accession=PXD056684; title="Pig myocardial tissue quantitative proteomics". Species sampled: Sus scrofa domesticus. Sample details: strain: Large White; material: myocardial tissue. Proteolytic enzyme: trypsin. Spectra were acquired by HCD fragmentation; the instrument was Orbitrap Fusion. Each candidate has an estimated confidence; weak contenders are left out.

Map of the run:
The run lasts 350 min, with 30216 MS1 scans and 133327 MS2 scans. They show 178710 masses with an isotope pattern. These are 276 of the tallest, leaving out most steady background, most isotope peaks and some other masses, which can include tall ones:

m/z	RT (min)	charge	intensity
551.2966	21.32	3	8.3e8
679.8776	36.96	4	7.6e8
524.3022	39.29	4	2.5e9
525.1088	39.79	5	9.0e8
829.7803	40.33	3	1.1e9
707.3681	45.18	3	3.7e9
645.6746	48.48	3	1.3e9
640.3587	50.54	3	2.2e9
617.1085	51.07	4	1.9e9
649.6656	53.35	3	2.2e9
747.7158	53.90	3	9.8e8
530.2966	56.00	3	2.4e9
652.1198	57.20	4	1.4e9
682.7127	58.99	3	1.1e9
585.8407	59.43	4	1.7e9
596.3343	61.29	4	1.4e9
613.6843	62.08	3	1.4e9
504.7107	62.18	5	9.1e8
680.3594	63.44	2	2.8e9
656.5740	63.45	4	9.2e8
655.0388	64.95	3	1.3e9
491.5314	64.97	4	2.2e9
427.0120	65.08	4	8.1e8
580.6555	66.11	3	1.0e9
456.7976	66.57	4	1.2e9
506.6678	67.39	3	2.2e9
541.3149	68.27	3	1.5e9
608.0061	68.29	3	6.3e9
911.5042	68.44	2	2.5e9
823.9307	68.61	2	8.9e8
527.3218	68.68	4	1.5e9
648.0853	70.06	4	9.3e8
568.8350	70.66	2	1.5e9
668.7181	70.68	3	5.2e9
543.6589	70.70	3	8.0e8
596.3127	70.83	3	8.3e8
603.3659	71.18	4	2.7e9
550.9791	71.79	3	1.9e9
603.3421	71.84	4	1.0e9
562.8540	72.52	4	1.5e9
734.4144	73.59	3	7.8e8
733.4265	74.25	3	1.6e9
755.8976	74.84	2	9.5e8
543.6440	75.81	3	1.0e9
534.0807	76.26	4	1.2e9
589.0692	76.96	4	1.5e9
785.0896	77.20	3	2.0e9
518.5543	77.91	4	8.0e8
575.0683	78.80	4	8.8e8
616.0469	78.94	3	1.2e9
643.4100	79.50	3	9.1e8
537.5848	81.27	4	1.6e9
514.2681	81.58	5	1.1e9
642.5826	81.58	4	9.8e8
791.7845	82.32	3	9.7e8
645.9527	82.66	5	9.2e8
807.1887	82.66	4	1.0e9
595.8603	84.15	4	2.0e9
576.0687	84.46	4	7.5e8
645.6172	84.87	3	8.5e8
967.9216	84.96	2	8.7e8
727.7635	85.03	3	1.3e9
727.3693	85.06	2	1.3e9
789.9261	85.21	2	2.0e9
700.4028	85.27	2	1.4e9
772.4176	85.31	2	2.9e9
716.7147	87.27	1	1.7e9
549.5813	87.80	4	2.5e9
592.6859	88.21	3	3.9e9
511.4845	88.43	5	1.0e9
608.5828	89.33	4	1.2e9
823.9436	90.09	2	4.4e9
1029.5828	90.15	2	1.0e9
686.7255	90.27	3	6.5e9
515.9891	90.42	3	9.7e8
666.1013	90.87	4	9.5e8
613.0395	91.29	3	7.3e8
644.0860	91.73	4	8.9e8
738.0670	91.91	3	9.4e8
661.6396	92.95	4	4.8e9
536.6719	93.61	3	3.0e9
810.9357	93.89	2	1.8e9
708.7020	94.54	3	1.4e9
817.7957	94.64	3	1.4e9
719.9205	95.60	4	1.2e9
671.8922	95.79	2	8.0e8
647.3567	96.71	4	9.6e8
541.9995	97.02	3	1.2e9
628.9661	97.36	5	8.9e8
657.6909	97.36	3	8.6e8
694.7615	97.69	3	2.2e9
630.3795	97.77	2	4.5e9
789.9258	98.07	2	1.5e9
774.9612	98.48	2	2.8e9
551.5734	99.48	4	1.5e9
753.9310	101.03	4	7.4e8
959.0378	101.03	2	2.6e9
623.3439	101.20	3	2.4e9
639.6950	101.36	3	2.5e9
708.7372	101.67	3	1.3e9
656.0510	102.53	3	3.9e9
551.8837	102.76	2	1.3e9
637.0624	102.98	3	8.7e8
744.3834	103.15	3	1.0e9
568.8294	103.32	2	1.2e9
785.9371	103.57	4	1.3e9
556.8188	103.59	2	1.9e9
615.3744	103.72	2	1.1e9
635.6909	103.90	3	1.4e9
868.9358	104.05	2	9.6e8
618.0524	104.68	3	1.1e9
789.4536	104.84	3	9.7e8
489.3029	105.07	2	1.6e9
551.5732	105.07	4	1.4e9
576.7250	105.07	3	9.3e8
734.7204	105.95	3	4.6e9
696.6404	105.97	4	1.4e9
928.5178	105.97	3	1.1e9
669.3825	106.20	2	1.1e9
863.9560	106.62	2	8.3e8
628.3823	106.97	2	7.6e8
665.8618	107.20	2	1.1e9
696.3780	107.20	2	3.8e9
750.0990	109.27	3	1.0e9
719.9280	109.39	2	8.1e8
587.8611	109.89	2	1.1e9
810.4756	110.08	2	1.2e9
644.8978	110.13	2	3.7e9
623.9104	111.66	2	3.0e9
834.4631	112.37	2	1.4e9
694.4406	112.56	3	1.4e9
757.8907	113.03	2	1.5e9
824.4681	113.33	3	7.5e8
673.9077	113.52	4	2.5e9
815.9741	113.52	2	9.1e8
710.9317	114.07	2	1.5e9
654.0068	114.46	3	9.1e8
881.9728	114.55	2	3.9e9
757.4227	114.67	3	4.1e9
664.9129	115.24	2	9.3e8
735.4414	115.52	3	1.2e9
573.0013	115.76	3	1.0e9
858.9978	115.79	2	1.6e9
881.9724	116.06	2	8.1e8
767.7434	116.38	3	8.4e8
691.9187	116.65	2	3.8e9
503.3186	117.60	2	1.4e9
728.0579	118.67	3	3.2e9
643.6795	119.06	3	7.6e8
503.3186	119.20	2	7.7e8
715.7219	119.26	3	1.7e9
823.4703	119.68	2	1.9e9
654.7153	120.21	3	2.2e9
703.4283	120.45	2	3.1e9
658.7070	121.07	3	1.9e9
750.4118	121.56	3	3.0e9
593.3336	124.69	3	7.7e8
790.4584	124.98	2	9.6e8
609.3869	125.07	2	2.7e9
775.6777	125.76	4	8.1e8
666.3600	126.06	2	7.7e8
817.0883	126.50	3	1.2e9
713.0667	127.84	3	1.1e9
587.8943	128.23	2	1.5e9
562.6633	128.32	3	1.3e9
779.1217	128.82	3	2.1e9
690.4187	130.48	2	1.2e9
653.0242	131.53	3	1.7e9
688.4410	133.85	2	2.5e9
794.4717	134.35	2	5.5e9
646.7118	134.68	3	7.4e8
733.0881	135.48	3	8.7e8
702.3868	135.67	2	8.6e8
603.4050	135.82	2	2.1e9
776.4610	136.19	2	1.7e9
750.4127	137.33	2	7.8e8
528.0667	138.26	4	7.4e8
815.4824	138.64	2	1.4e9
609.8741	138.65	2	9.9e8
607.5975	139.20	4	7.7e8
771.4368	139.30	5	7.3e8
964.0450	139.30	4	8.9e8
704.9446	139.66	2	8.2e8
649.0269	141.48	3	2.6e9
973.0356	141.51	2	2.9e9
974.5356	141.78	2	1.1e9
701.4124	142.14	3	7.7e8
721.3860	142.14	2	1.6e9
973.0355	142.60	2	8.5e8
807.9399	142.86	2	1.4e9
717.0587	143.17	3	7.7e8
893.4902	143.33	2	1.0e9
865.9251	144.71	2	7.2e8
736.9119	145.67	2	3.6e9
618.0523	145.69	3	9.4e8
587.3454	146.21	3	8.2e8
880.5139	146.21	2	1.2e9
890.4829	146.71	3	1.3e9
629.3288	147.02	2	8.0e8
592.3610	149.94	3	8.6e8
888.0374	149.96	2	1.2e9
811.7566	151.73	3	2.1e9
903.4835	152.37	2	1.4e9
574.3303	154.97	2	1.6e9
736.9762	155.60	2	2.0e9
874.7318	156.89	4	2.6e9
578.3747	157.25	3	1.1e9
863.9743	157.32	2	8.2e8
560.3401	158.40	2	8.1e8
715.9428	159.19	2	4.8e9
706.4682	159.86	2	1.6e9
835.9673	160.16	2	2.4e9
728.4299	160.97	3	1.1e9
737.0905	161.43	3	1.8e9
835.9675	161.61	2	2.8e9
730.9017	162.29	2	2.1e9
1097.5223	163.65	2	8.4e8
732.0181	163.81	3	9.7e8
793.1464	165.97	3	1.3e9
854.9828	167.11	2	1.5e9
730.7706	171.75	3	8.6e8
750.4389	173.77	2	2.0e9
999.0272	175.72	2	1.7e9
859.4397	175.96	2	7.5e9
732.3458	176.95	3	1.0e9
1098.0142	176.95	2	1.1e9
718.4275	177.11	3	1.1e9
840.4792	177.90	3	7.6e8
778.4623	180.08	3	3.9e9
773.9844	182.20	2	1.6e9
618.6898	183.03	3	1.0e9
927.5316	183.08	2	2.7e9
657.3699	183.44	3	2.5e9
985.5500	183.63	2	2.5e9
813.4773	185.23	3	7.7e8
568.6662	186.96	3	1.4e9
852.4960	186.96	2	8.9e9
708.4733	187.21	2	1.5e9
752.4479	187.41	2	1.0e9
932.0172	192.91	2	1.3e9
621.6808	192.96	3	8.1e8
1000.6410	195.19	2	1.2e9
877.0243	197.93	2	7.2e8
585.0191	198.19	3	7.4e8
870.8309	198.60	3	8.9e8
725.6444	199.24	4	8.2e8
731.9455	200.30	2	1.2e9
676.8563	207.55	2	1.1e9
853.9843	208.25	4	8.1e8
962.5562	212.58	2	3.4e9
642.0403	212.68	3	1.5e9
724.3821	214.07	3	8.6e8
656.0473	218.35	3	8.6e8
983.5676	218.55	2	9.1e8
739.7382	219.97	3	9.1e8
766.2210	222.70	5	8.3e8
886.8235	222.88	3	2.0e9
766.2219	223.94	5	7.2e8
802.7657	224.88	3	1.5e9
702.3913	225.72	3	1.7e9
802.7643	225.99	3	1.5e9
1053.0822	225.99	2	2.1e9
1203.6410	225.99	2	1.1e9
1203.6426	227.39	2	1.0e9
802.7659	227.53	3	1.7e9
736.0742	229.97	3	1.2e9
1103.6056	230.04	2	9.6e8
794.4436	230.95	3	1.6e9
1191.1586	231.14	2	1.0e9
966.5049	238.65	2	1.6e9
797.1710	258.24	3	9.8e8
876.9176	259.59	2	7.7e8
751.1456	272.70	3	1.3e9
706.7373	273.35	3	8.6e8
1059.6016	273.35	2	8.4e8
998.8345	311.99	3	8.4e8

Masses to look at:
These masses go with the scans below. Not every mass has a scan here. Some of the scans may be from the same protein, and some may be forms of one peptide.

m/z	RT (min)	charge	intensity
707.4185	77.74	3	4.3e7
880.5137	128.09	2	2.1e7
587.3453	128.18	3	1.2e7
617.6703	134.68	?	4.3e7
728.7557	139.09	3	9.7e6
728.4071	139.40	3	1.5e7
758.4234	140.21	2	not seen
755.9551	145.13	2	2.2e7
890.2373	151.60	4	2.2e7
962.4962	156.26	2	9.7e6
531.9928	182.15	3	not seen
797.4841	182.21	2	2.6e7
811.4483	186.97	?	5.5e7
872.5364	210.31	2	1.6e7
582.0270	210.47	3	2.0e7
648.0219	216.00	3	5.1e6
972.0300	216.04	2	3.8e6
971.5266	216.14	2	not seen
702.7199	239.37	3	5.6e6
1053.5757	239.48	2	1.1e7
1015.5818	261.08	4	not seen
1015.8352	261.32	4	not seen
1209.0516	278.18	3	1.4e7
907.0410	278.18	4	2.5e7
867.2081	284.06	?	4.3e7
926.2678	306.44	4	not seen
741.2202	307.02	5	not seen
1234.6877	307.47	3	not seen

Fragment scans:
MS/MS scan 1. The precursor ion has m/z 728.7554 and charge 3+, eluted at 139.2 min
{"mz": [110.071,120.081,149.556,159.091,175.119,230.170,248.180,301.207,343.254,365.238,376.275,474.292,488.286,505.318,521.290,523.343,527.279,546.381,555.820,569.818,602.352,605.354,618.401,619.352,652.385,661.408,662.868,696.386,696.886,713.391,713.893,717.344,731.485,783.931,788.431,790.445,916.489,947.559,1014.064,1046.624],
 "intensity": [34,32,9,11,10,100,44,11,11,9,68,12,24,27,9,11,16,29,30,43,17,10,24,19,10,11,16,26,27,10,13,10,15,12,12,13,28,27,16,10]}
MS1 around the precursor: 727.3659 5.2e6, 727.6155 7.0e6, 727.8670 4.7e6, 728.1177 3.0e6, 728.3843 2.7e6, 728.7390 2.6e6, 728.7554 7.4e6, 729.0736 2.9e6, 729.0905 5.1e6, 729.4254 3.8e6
Sequence: [TMT6plex]-IMQWQHLQVEN[Deamidated]GLK[TMT6plex] isolated at M+1
Match probability: 0.90
Peak identities: 376.28 [y1], 546.38 [y3], 661.41 [y4], 790.45 [y5], 343.25 [b1], 474.29 [b2], 602.35 [b3], 788.43 [b4], 916.49 [b5], 527.28 [b6++], 110.07 [immonium H], 159.09 [immonium W], 230.17 [cleaved tag]

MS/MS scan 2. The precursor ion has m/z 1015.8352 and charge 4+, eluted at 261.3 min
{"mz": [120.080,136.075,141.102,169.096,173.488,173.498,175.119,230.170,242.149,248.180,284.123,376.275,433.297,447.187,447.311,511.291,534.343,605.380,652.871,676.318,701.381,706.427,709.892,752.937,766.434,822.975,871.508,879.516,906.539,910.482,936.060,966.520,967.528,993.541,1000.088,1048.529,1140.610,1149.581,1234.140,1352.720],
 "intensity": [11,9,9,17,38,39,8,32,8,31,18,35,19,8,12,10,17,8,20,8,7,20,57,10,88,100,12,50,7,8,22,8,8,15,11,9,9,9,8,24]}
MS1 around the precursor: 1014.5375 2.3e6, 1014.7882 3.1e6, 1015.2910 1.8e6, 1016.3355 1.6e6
Sequence: [TMT6plex]-K[TMT6plex]FQVNNDNLLLLQQISLPAVPGEYSITATGK[TMT6plex] isolated at M+1
Match probability: 0.90
Peak identities: 376.28 [y1], 433.30 [y2], 534.34 [y3], 605.38 [y4], 706.43 [y5], 906.54 [y7], 1352.72 [y11], 652.87 [b7++], 709.89 [b8++], 766.43 [b9++], 822.98 [b10++], 879.52 [b11++], 936.06 [b12++], 1000.09 [b13++], 701.38 [b8-NH3++], 141.10 [int. PA-CO], 169.10 [int. PA], 242.15 [int. LQ], 284.12 [int. PGE], 447.19 [int. PGEY], 120.08 [immonium F], 136.08 [immonium Y], 230.17 [cleaved tag]

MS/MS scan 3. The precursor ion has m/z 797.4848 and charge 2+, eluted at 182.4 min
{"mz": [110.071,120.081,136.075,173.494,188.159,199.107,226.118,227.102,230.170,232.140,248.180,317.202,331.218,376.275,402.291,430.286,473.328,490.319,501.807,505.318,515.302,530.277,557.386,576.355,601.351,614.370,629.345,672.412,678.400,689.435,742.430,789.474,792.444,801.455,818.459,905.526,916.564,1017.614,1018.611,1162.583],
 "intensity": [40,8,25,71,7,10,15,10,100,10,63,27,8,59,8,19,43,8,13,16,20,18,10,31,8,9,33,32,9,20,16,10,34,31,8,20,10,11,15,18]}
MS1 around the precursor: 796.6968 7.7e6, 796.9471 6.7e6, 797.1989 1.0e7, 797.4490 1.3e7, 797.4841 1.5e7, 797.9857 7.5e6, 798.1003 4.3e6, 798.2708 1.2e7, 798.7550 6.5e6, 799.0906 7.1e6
Sequence: [TMT6plex]-SLFTNILAEK[TMT6plex]
Match probability: 0.99
Peak identities: 376.28 [y1], 505.32 [y2], 576.36 [y3], 689.44 [y4], 916.56 [y6], 1017.61 [y7], 317.20 [b1], 430.29 [b2], 678.40 [b4], 792.44 [b5], 905.53 [b6], 1018.61 [b7], 672.41 [y4-NH3], 402.29 [a2], 120.08 [immonium F], 230.17 [cleaved tag]
Further peaks fit a co-eluting peptide: [TMT6plex]-DGQVISTSTLPGVQISFSDGR (3+, m/z 798.42): 232.14 [y2], 530.28 [b3], 629.35 [b4], 742.43 [b5], 1162.58 [y11]

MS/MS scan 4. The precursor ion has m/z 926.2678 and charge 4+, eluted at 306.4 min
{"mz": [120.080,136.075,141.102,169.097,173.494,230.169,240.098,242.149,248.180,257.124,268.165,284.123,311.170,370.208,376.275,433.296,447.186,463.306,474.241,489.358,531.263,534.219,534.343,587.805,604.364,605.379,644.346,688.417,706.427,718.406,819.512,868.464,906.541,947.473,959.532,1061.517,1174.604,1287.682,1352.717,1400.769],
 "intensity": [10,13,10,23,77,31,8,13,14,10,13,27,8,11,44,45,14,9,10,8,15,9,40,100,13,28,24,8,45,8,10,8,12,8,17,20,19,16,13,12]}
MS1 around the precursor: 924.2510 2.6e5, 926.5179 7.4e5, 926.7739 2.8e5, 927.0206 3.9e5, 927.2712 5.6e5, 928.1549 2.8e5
Sequence: [TMT6plex]-FQVNNDNLLLLQQISLPAVPGEYSITATGK[TMT6plex]
Match probability: 0.99
Peak identities: 376.28 [y1], 433.30 [y2], 534.34 [y3], 605.38 [y4], 706.43 [y5], 819.51 [y6], 906.54 [y7], 1352.72 [y11], 604.36 [b3], 718.41 [b4], 947.47 [b6], 1061.52 [b7], 1174.60 [b8], 1287.68 [b9], 1400.77 [b10], 688.42 [y5-H2O], 141.10 [int. PA-CO], 169.10 [int. PA], 242.15 [int. LQ], 257.12 [int. QQ], 268.17 [int. PAV], 284.12 [int. PGE], 370.21 [int. LQQ], 447.19 [int. PGEY], 534.22 [int. PGEYS], 120.08 [immonium F], 136.08 [immonium Y], 230.17 [cleaved tag]

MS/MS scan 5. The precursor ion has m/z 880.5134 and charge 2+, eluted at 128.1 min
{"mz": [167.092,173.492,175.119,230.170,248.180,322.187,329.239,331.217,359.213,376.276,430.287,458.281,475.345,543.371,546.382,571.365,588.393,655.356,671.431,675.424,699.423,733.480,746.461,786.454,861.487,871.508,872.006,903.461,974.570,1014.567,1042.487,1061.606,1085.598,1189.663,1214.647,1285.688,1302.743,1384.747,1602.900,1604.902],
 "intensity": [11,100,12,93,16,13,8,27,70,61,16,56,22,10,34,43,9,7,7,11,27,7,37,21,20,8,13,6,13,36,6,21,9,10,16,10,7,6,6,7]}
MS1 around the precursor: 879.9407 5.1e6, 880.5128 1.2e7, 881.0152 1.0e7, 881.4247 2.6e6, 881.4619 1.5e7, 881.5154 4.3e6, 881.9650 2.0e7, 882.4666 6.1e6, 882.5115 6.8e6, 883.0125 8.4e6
Sequence: [TMT6plex]-EVLQSLDAEAVK[TMT6plex]
Match probability: 0.99
Peak identities: 376.28 [y1], 475.35 [y2], 546.38 [y3], 675.42 [y4], 746.46 [y5], 861.49 [y6], 974.57 [y7], 1061.61 [y8], 1189.66 [y9], 1302.74 [y10], 359.21 [b1], 458.28 [b2], 571.37 [b3], 699.42 [b4], 786.45 [b5], 1014.57 [b7], 1085.60 [b8], 1214.65 [b9], 1285.69 [b10], 1384.75 [b11], 331.22 [a1], 430.29 [a2], 543.37 [a3], 671.43 [a4], 871.51 [p-H2O++], 872.01 [p-NH3++], 230.17 [cleaved tag]

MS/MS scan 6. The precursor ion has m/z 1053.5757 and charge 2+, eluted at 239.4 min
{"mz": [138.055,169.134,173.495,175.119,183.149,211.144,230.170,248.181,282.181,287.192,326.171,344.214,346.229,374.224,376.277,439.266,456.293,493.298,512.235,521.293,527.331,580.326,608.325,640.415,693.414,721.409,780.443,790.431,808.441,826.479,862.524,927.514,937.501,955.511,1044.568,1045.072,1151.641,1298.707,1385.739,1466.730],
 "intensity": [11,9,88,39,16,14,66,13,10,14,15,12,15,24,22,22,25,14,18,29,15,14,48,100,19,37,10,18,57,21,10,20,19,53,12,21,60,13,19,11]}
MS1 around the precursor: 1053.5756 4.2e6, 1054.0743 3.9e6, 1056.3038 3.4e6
Sequence: [TMT6plex]-GSFSLSFPVEADLAPIAR
Match probability: 0.99
Peak identities: 175.12 [y1], 456.29 [y4], 527.33 [y5], 640.42 [y6], 826.48 [y8], 1298.71 [y12], 1385.74 [y13], 287.19 [b1], 374.22 [b2], 521.29 [b3], 608.33 [b4], 721.41 [b5], 808.44 [b6], 955.51 [b7], 1151.64 [b9], 1466.73 [b12], 439.27 [y4-NH3], 790.43 [b6-H2O], 937.50 [b7-H2O], 346.23 [a2], 493.30 [a3], 580.33 [a4], 693.41 [a5], 780.44 [a6], 927.51 [a7], 1044.57 [p-H2O++], 1045.07 [p-NH3++], 183.15 [int. PI-CO], 211.14 [int. PI], 282.18 [int. LAP], 326.17 [int. PVE], 512.24 [int. PVEAD], 230.17 [cleaved tag]

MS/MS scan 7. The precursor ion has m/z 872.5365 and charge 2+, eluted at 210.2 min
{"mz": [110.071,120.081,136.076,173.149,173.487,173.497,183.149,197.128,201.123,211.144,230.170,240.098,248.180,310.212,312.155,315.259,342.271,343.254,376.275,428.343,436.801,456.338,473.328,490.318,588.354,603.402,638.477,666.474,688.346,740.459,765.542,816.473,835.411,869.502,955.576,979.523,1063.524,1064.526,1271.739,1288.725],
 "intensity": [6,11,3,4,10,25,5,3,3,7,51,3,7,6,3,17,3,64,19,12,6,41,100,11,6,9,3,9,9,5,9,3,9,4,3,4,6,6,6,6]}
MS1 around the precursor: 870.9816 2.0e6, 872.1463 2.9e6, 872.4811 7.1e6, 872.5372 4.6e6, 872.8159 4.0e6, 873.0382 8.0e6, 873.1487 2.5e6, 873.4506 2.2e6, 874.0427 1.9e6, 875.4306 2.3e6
Sequence: [TMT6plex]-LIPLVYVEDPK[TMT6plex]
Match probability: 0.99
Peak identities: 376.28 [y1], 473.33 [y2], 588.35 [y3], 816.47 [y5], 979.52 [y6], 1288.73 [y9], 343.25 [b1], 456.34 [b2], 666.47 [b4], 765.54 [b5], 1271.74 [b9], 315.26 [a1], 428.34 [a2], 638.48 [a4], 183.15 [int. IP-CO], 211.14 [int. IP], 310.21 [int. PLV], 136.08 [immonium Y], 230.17 [cleaved tag]
Further peaks fit a co-eluting peptide: [TMT6plex]-NENTFLDLTVQQIEHLNK[TMT6plex] (3+, m/z 872.15): 490.32 [y2], 603.40 [y3], 688.35 [b4], 740.46 [y4], 835.41 [b5], 869.50 [y5], 1063.52 [b7]

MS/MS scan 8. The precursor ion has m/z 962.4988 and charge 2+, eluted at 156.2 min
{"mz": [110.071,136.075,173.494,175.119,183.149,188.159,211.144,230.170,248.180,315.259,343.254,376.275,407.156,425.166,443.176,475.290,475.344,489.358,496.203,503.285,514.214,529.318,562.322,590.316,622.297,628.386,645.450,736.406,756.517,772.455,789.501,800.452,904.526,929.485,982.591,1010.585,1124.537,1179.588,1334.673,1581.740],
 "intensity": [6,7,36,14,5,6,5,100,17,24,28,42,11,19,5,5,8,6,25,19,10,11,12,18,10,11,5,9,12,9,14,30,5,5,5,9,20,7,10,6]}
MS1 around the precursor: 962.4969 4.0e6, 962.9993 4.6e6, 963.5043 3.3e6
Sequence: [TMT6plex]-IC[Carbamidomethyl]SPLPLYEMQTSR
Match probability: 0.99
Peak identities: 175.12 [y1], 622.30 [y5], 1124.54 [y9], 1334.67 [y11], 1581.74 [y13], 343.25 [b1], 503.29 [b2], 590.32 [b3], 800.45 [b5], 1010.59 [b7], 315.26 [a1], 475.29 [a2], 562.32 [a3], 772.46 [a5], 982.59 [a7], 136.08 [immonium Y], 230.17 [cleaved tag]

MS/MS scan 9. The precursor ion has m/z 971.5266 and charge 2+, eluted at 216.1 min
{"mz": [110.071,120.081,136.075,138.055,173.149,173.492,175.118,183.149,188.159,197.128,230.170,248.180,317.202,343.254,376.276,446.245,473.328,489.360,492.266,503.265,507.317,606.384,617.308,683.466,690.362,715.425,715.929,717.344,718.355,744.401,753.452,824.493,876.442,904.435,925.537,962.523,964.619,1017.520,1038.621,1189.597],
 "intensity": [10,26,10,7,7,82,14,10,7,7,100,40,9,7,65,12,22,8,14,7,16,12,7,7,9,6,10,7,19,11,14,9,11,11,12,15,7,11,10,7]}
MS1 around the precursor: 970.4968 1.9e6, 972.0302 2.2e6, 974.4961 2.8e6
Sequence: [TMT6plex]-SEGNTWLTAFVMK[TMT6plex]
Match probability: 0.99
Peak identities: 376.28 [y1], 507.32 [y2], 606.38 [y3], 753.45 [y4], 824.49 [y5], 925.54 [y6], 1038.62 [y7], 317.20 [b1], 446.25 [b2], 503.27 [b3], 617.31 [b4], 718.36 [b5], 904.44 [b6], 1017.52 [b7], 1189.60 [b9], 690.36 [a5], 876.44 [a6], 962.52 [p-H2O++], 120.08 [immonium F], 230.17 [cleaved tag]

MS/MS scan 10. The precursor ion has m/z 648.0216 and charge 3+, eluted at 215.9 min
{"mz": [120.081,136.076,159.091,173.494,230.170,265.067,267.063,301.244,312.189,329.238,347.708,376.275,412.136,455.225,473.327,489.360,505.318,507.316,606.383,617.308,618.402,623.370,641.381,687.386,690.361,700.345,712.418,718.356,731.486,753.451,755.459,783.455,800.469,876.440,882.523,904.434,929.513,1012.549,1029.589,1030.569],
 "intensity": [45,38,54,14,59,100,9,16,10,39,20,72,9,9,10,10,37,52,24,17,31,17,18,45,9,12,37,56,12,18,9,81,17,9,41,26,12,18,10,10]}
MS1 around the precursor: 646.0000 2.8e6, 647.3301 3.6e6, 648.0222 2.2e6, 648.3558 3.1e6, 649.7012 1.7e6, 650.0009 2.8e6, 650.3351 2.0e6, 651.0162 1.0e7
Same neutral mass as scan 9, in a different charge state and at about the same time. Recurring here: that scan's b4, b5, b6, y1, y2, y3 and y4.
Sequence: [TMT6plex]-SEGNTWLTAFVMK[TMT6plex]
Match probability: 0.99
Peak identities: 376.28 [y1], 507.32 [y2], 606.38 [y3], 753.45 [y4], 617.31 [b4], 718.36 [b5], 904.43 [b6], 700.35 [b5-H2O], 690.36 [a5], 876.44 [a6], 120.08 [immonium F], 159.09 [immonium W], 230.17 [cleaved tag]

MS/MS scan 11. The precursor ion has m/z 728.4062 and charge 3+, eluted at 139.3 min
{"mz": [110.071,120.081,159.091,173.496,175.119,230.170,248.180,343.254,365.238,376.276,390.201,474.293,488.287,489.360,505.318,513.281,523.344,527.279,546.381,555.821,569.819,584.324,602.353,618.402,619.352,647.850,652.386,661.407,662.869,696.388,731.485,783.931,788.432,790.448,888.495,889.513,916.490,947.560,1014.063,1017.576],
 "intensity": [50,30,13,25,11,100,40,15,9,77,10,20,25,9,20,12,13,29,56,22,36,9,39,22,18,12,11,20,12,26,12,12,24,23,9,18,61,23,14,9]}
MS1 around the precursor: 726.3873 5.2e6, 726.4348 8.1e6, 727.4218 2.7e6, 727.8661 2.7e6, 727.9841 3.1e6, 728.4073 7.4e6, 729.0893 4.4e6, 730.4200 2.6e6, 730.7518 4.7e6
Sequence: [TMT6plex]-IMQWQHLQVEN[Deamidated]GLK[TMT6plex]
Match probability: 0.99
Peak identities: 376.28 [y1], 489.36 [y2], 546.38 [y3], 661.41 [y4], 790.45 [y5], 889.51 [y6], 1017.58 [y7], 343.25 [b1], 474.29 [b2], 602.35 [b3], 788.43 [b4], 916.49 [b5], 527.28 [b6++], 647.85 [b8++], 888.50 [a5], 110.07 [immonium H], 159.09 [immonium W], 230.17 [cleaved tag]

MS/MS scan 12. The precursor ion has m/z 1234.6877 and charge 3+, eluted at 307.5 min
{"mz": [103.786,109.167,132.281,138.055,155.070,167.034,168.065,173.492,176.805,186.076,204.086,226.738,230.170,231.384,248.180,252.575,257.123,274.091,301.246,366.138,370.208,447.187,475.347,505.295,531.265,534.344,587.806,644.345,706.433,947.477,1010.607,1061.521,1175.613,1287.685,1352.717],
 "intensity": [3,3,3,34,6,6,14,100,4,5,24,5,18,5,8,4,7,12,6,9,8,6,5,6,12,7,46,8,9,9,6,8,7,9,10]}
Same neutral mass as scan 4, at another charge. Recurring here: scan 4's b6, b7, b9, y3, y5 and y11.
Sequence: [TMT6plex]-FQVNNDNLLLLQQISLPAVPGEYSITATGK[TMT6plex]
Match probability: 0.60
Peak identities: 534.34 [y3], 706.43 [y5], 1352.72 [y11], 505.30 [b2], 947.48 [b6], 1061.52 [b7], 1287.69 [b9], 230.17 [cleaved tag]

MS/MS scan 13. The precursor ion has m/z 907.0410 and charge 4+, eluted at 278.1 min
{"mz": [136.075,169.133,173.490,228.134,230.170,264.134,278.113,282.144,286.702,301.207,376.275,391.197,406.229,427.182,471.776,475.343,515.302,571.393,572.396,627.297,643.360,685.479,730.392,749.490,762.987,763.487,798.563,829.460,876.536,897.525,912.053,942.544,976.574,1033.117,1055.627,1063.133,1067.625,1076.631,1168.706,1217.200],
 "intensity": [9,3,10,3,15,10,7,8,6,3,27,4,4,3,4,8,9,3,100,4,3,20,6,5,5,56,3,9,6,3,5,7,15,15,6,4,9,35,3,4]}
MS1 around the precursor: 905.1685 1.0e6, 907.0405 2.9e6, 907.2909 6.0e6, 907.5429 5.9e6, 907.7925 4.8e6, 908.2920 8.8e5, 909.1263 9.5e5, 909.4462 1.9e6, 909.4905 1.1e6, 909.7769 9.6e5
Sequence: [TMT6plex]-AVDQSVLLLK[TMT6plex]PEAELSPTTVYNLLPVK[TMT6plex]
Match probability: 0.99
Peak identities: 376.28 [y1], 475.34 [y2], 572.40 [y3], 286.70 [y3++], 685.48 [y4], 798.56 [y5], 301.21 [b1], 515.30 [b3], 643.36 [b4], 730.39 [b5], 829.46 [b6], 942.54 [b7], 1055.63 [b8], 1168.71 [b9], 763.49 [b10++], 876.54 [b12++], 912.05 [b13++], 976.57 [b14++], 1033.12 [b15++], 1076.63 [b16++], 1067.63 [b16-H2O++], 1217.20 [b19-H2O++], 228.13 [int. NL], 278.11 [int. YN], 391.20 [int. YNL], 427.18 [int. PEAE], 627.30 [int. PEAELS], 136.08 [immonium Y], 230.17 [cleaved tag]

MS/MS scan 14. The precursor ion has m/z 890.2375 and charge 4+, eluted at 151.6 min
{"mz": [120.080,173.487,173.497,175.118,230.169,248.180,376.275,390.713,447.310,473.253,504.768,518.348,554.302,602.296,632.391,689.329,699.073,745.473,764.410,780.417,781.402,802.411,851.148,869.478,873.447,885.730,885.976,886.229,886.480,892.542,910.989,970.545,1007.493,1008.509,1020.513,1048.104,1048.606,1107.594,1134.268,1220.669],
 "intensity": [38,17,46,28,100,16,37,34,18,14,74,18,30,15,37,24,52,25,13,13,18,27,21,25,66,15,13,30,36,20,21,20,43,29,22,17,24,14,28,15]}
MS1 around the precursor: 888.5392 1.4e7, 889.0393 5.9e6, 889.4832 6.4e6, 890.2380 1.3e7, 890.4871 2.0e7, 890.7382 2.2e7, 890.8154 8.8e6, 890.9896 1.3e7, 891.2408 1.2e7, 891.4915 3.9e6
Sequence: [TMT6plex]-NEESLAFVQTDK[TMT6plex]PIYK[TMT6plex]PEQTVMFR
Match probability: 0.99
Peak identities: 175.12 [y1], 781.40 [y6], 1007.49 [y8], 764.41 [y10++], 869.48 [y12++], 1048.10 [y13++], 699.07 [y13+++], 473.25 [b2], 602.30 [b3], 689.33 [b4], 802.41 [b5], 873.45 [b6], 1020.51 [b7], 910.99 [b12++], 851.15 [b16+++], 885.73 [p-H2O++++], 885.98 [p-NH3++++], 120.08 [immonium F], 230.17 [cleaved tag], 886.23 [p-NH3++++ isotope], 886.48 [p-NH3++++ 2nd isotope], 1048.61 [y13++ isotope]
Further peaks fit a co-eluting peptide: [TMT6plex]-LGEHNIDVLEGNEQFINAAK[TMT6plex] (3+, m/z 890.48): 376.28 [y1], 447.31 [y2], 518.35 [y3], 632.39 [y4], 745.47 [y5], 780.42 [b5], 892.54 [y6], 1107.59 [b8]

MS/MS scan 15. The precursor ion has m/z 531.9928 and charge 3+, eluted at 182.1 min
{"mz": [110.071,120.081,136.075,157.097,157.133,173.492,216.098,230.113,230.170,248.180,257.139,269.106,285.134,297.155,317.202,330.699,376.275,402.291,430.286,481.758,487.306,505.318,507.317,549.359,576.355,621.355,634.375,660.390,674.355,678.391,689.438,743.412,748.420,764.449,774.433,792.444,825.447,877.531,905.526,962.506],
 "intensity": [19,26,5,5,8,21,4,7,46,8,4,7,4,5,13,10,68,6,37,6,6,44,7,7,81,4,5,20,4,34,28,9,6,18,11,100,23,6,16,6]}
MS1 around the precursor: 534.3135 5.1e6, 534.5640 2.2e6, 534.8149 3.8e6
The same neutral mass as scan 3, at another charge and at about the same time. The peaks in common include that scan's b1, b2, b5, b6, y1, y2, y3 and y4.
Sequence: [TMT6plex]-SLFTNILAEK[TMT6plex]
Match probability: 0.99
Peak identities: 376.28 [y1], 505.32 [y2], 576.36 [y3], 689.44 [y4], 317.20 [b1], 430.29 [b2], 792.44 [b5], 905.53 [b6], 487.31 [y2-H2O], 660.39 [b4-H2O], 774.43 [b5-H2O], 402.29 [a2], 549.36 [a3], 764.45 [a5], 877.53 [a6], 216.10 [int. TN], 120.08 [immonium F], 230.17 [cleaved tag]

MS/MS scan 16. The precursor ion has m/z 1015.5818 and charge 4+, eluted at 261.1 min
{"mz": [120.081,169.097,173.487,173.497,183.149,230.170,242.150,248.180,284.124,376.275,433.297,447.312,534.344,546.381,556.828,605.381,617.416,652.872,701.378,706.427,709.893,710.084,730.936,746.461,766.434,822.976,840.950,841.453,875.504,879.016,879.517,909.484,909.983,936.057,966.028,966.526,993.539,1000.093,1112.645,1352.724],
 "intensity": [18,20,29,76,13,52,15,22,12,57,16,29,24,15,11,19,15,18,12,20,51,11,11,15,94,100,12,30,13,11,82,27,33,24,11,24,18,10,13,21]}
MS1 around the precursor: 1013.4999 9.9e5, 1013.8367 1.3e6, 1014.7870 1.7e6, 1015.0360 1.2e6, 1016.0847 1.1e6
Compared with scan 4, this peptide measures about 357.26 Da heavier. The peaks in common include that scan's y1, y2, y3, y4, y5 and y11.
Sequence: [TMT6plex]-K[TMT6plex]FQVNNDNLLLLQQISLPAVPGEYSITATGK[TMT6plex]
Match probability: 0.90
Peak identities: 376.28 [y1], 433.30 [y2], 534.34 [y3], 605.38 [y4], 706.43 [y5], 1352.72 [y11], 652.87 [b7++], 709.89 [b8++], 766.43 [b9++], 822.98 [b10++], 879.52 [b11++], 936.06 [b12++], 1000.09 [b13++], 701.38 [b8-NH3++], 169.10 [int. PA], 242.15 [int. LQ], 284.12 [int. PGE], 120.08 [immonium F], 230.17 [cleaved tag]

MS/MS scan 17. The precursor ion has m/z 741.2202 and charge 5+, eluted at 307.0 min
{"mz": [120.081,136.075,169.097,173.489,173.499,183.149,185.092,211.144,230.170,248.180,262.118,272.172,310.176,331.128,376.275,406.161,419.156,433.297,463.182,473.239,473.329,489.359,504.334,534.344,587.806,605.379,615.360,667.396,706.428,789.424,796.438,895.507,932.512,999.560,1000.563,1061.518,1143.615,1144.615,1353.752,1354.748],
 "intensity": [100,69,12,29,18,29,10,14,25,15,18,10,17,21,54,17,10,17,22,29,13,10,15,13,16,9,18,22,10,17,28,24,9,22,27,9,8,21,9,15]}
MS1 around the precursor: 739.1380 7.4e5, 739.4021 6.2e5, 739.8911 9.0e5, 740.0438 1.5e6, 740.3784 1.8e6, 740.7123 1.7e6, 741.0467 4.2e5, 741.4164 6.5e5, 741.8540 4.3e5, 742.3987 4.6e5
The same neutral mass as scan 4, at another charge. Recurring here: scan 4's b7, y1, y2, y3, y4 and y5.
Sequence: [TMT6plex]-FQVNNDNLLLLQQISLPAVPGEYSITATGK[TMT6plex]
Match probability: 0.60
Peak identities: 376.28 [y1], 433.30 [y2], 534.34 [y3], 605.38 [y4], 706.43 [y5], 1061.52 [b7], 120.08 [immonium F], 136.08 [immonium Y], 230.17 [cleaved tag]

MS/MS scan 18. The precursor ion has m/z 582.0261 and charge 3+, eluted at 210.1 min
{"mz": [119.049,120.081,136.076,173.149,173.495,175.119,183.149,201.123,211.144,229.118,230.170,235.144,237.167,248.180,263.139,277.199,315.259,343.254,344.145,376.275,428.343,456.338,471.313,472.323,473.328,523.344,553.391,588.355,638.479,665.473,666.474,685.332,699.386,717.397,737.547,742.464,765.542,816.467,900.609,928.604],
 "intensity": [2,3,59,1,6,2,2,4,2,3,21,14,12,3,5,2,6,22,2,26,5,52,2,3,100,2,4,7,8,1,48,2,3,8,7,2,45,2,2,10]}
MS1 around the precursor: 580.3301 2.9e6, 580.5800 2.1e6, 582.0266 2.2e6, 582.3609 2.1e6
Same neutral mass as scan 7, at another charge and at about the same time. The peaks in common include that scan's b1, b2, b4, b5, y1, y2, y3 and y5.
Sequence: [TMT6plex]-LIPLVYVEDPK[TMT6plex]
Match probability: 0.99
Peak identities: 376.28 [y1], 473.33 [y2], 237.17 [y2++], 588.36 [y3], 717.40 [y4], 816.47 [y5], 343.25 [b1], 456.34 [b2], 553.39 [b3], 666.47 [b4], 765.54 [b5], 928.60 [b6], 699.39 [y4-H2O], 315.26 [a1], 428.34 [a2], 638.48 [a4], 737.55 [a5], 900.61 [a6], 183.15 [int. IP-CO], 201.12 [int. VE-CO], 211.14 [int. IP], 229.12 [int. VE], 235.14 [int. VY-CO], 263.14 [int. VY], 344.15 [int. VED], 136.08 [immonium Y], 230.17 [cleaved tag]

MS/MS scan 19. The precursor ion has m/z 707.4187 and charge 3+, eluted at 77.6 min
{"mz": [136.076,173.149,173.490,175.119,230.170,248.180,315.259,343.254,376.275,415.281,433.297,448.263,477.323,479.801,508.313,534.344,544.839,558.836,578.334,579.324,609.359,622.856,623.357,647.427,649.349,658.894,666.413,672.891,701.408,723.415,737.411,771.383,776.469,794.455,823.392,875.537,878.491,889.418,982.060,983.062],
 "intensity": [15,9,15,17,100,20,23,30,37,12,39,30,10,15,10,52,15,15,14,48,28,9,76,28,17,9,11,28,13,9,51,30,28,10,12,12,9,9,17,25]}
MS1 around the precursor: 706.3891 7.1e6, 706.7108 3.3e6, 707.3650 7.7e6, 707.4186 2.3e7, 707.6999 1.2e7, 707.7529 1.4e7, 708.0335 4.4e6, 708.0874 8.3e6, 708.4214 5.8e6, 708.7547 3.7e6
Sequence: [TMT6plex]-IK[TMT6plex]EEGTEVELTGK[TMT6plex]
Match probability: 0.99
Peak identities: 376.28 [y1], 433.30 [y2], 534.34 [y3], 647.43 [y4], 776.47 [y5], 875.54 [y6], 343.25 [b1], 415.28 [b3++], 479.80 [b4++], 508.31 [b5++], 558.84 [b6++], 623.36 [b7++], 672.89 [b8++], 737.41 [b9++], 315.26 [a1], 701.41 [p-H2O+++], 230.17 [cleaved tag]

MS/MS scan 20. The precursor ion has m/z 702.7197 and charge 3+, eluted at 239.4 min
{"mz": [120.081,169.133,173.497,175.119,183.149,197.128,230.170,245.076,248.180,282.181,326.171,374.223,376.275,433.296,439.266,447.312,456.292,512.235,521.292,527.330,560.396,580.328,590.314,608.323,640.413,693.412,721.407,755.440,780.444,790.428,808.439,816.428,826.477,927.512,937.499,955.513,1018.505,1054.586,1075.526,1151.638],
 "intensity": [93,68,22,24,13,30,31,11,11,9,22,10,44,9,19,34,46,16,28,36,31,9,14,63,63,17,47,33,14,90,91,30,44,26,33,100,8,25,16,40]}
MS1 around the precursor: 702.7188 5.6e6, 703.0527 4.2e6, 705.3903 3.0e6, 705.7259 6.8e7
The same neutral mass as scan 6, in a different charge state and at about the same time. Recurring here: that scan's b6, b7, b9, y1, y4, y5, y6 and y8.
Sequence: [TMT6plex]-GSFSLSFPVEADLAPIAR
Match probability: 0.99
Peak identities: 175.12 [y1], 456.29 [y4], 527.33 [y5], 640.41 [y6], 755.44 [y7], 826.48 [y8], 1054.59 [y10], 374.22 [b2], 521.29 [b3], 608.32 [b4], 721.41 [b5], 808.44 [b6], 955.51 [b7], 1151.64 [b9], 439.27 [y4-NH3], 590.31 [b4-H2O], 790.43 [b6-H2O], 937.50 [b7-H2O], 580.33 [a4], 693.41 [a5], 780.44 [a6], 927.51 [a7], 169.13 [int. PV-CO], 197.13 [int. PV], 282.18 [int. LAP], 326.17 [int. PVE], 512.24 [int. PVEAD], 120.08 [immonium F], 230.17 [cleaved tag]
Further peaks fit a co-eluting peptide: [TMT6plex]-NLTEEMAGLDEIIAK[TMT6plex] (3+, m/z 702.39): 376.28 [y1], 447.31 [y2], 560.40 [y3], 816.43 [b5], 1018.51 [b7], 1075.53 [b8]

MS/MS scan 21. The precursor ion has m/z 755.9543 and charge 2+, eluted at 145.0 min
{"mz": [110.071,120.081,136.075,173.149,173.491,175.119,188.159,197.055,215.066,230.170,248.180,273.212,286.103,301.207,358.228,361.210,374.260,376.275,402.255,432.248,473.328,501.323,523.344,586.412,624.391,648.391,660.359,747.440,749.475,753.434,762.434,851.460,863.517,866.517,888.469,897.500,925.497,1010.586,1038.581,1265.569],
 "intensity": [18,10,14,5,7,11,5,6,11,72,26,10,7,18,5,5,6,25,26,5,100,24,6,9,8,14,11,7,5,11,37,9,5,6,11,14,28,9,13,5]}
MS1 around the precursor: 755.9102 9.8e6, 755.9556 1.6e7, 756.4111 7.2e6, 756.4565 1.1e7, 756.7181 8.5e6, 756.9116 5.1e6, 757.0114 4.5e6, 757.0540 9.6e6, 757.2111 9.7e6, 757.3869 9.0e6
Sequence: [TMT6plex]-ATVFNYLPK[TMT6plex]
Match probability: 0.99
Peak identities: 376.28 [y1], 473.33 [y2], 586.41 [y3], 749.48 [y4], 863.52 [y5], 1010.59 [y6], 301.21 [b1], 402.26 [b2], 501.32 [b3], 648.39 [b4], 762.43 [b5], 925.50 [b6], 1038.58 [b7], 273.21 [a1], 374.26 [a2], 897.50 [a6], 747.44 [p-NH3++], 120.08 [immonium F], 136.08 [immonium Y], 230.17 [cleaved tag]

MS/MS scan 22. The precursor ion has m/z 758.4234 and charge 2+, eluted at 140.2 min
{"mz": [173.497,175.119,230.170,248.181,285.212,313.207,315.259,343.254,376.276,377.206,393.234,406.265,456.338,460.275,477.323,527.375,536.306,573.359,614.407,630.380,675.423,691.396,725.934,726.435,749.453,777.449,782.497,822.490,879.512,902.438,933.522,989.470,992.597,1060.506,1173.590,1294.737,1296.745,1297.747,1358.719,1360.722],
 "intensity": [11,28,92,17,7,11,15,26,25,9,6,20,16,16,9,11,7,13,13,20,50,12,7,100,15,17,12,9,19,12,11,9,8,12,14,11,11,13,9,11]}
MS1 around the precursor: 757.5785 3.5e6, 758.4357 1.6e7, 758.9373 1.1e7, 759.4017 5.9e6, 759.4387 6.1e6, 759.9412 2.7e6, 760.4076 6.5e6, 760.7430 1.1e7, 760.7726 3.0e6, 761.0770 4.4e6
Sequence: [TMT6plex]-LLASPALAEMDR
Match probability: 0.99
Peak identities: 175.12 [y1], 902.44 [y8], 989.47 [y9], 1060.51 [y10], 1173.59 [y11], 343.25 [b1], 456.34 [b2], 527.38 [b3], 614.41 [b4], 782.50 [b6], 315.26 [a1], 230.17 [cleaved tag]
Further peaks fit a co-eluting peptide: [TMT6plex]-M[Oxidation]FLGFPTTK[TMT6plex] (2+, m/z 758.44): 376.28 [y1], 477.32 [y2], 675.42 [y4], 822.49 [y5], 879.51 [y6], 992.60 [y7]

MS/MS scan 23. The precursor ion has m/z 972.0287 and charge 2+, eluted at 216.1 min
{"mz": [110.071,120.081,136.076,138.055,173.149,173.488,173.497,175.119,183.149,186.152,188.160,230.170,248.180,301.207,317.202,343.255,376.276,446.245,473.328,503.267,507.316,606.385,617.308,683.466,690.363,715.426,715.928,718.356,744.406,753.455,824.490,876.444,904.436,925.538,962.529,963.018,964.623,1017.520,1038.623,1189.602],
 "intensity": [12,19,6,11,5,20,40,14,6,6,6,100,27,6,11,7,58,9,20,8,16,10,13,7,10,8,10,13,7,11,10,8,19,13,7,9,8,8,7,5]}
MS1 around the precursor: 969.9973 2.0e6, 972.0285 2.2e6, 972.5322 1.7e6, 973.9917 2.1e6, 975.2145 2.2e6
Sequence: [TMT6plex]-SEGNTWLTAFVMK[TMT6plex] isolated at M+1
Match probability: 0.99
Peak identities: 376.28 [y1], 507.32 [y2], 606.39 [y3], 753.46 [y4], 824.49 [y5], 925.54 [y6], 1038.62 [y7], 317.20 [b1], 446.25 [b2], 503.27 [b3], 617.31 [b4], 718.36 [b5], 904.44 [b6], 1017.52 [b7], 1189.60 [b9], 690.36 [a5], 876.44 [a6], 962.53 [p-H2O++], 963.02 [p-NH3++], 120.08 [immonium F], 230.17 [cleaved tag]

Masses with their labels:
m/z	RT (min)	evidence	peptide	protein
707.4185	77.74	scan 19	[TMT6plex]-IK[TMT6plex]EEGTEVELTGK[TMT6plex]	A2M
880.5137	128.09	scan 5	[TMT6plex]-EVLQSLDAEAVK[TMT6plex]	A2M
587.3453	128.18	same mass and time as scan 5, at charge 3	[TMT6plex]-EVLQSLDAEAVK[TMT6plex]	A2M
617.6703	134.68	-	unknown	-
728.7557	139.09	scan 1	[TMT6plex]-IMQWQHLQVEN[Deamidated]GLK[TMT6plex] isolated at M+1	A2M
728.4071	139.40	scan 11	[TMT6plex]-IMQWQHLQVEN[Deamidated]GLK[TMT6plex]	A2M
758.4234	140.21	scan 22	[TMT6plex]-LLASPALAEMDR	A2M
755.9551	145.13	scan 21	[TMT6plex]-ATVFNYLPK[TMT6plex]	A2M
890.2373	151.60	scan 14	[TMT6plex]-NEESLAFVQTDK[TMT6plex]PIYK[TMT6plex]PEQTVMFR	A2M
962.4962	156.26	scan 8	[TMT6plex]-IC[Carbamidomethyl]SPLPLYEMQTSR	A2M
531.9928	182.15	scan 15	[TMT6plex]-SLFTNILAEK[TMT6plex]	A2M
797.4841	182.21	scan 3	[TMT6plex]-SLFTNILAEK[TMT6plex]	A2M
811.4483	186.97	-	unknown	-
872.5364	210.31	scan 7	[TMT6plex]-LIPLVYVEDPK[TMT6plex]	A2M
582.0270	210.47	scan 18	[TMT6plex]-LIPLVYVEDPK[TMT6plex]	A2M
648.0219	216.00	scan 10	[TMT6plex]-SEGNTWLTAFVMK[TMT6plex]	A2M
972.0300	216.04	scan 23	[TMT6plex]-SEGNTWLTAFVMK[TMT6plex] isolated at M+1	A2M
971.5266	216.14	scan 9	[TMT6plex]-SEGNTWLTAFVMK[TMT6plex]	A2M
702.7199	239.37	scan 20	[TMT6plex]-GSFSLSFPVEADLAPIAR	A2M
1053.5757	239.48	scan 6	[TMT6plex]-GSFSLSFPVEADLAPIAR	A2M
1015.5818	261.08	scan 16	[TMT6plex]-K[TMT6plex]FQVNNDNLLLLQQISLPAVPGEYSITATGK[TMT6plex]	A2M
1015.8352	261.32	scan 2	[TMT6plex]-K[TMT6plex]FQVNNDNLLLLQQISLPAVPGEYSITATGK[TMT6plex] isolated at M+1	A2M
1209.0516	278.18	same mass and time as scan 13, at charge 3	[TMT6plex]-AVDQSVLLLK[TMT6plex]PEAELSPTTVYNLLPVK[TMT6plex]	A2M
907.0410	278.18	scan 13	[TMT6plex]-AVDQSVLLLK[TMT6plex]PEAELSPTTVYNLLPVK[TMT6plex]	A2M
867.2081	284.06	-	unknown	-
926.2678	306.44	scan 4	[TMT6plex]-FQVNNDNLLLLQQISLPAVPGEYSITATGK[TMT6plex]	A2M
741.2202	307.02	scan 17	[TMT6plex]-FQVNNDNLLLLQQISLPAVPGEYSITATGK[TMT6plex] (uncertain)	A2M, if the peptide is right
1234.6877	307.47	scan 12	[TMT6plex]-FQVNNDNLLLLQQISLPAVPGEYSITATGK[TMT6plex] (uncertain)	A2M, if the peptide is right

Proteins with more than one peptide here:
- Scans 1, 2, 3, 4, 5, 6, 7, 8, 9, 10, 11, 13, 14, 15, 16, 18, 19, 20, 21, 22 and 23: 14 peptides of Alpha-2-macroglobulin (A2M, A0A8D1N1B1). These scans cover residues 72-81, 124-147, 209-219, 223-236, 374-386, 570-587, 647-673, 738-751, 753-764, 865-873, 1088-1100, 1218-1229 and 1342-1372 of its 1526 residues. Scans 12 and 17 may belong here too.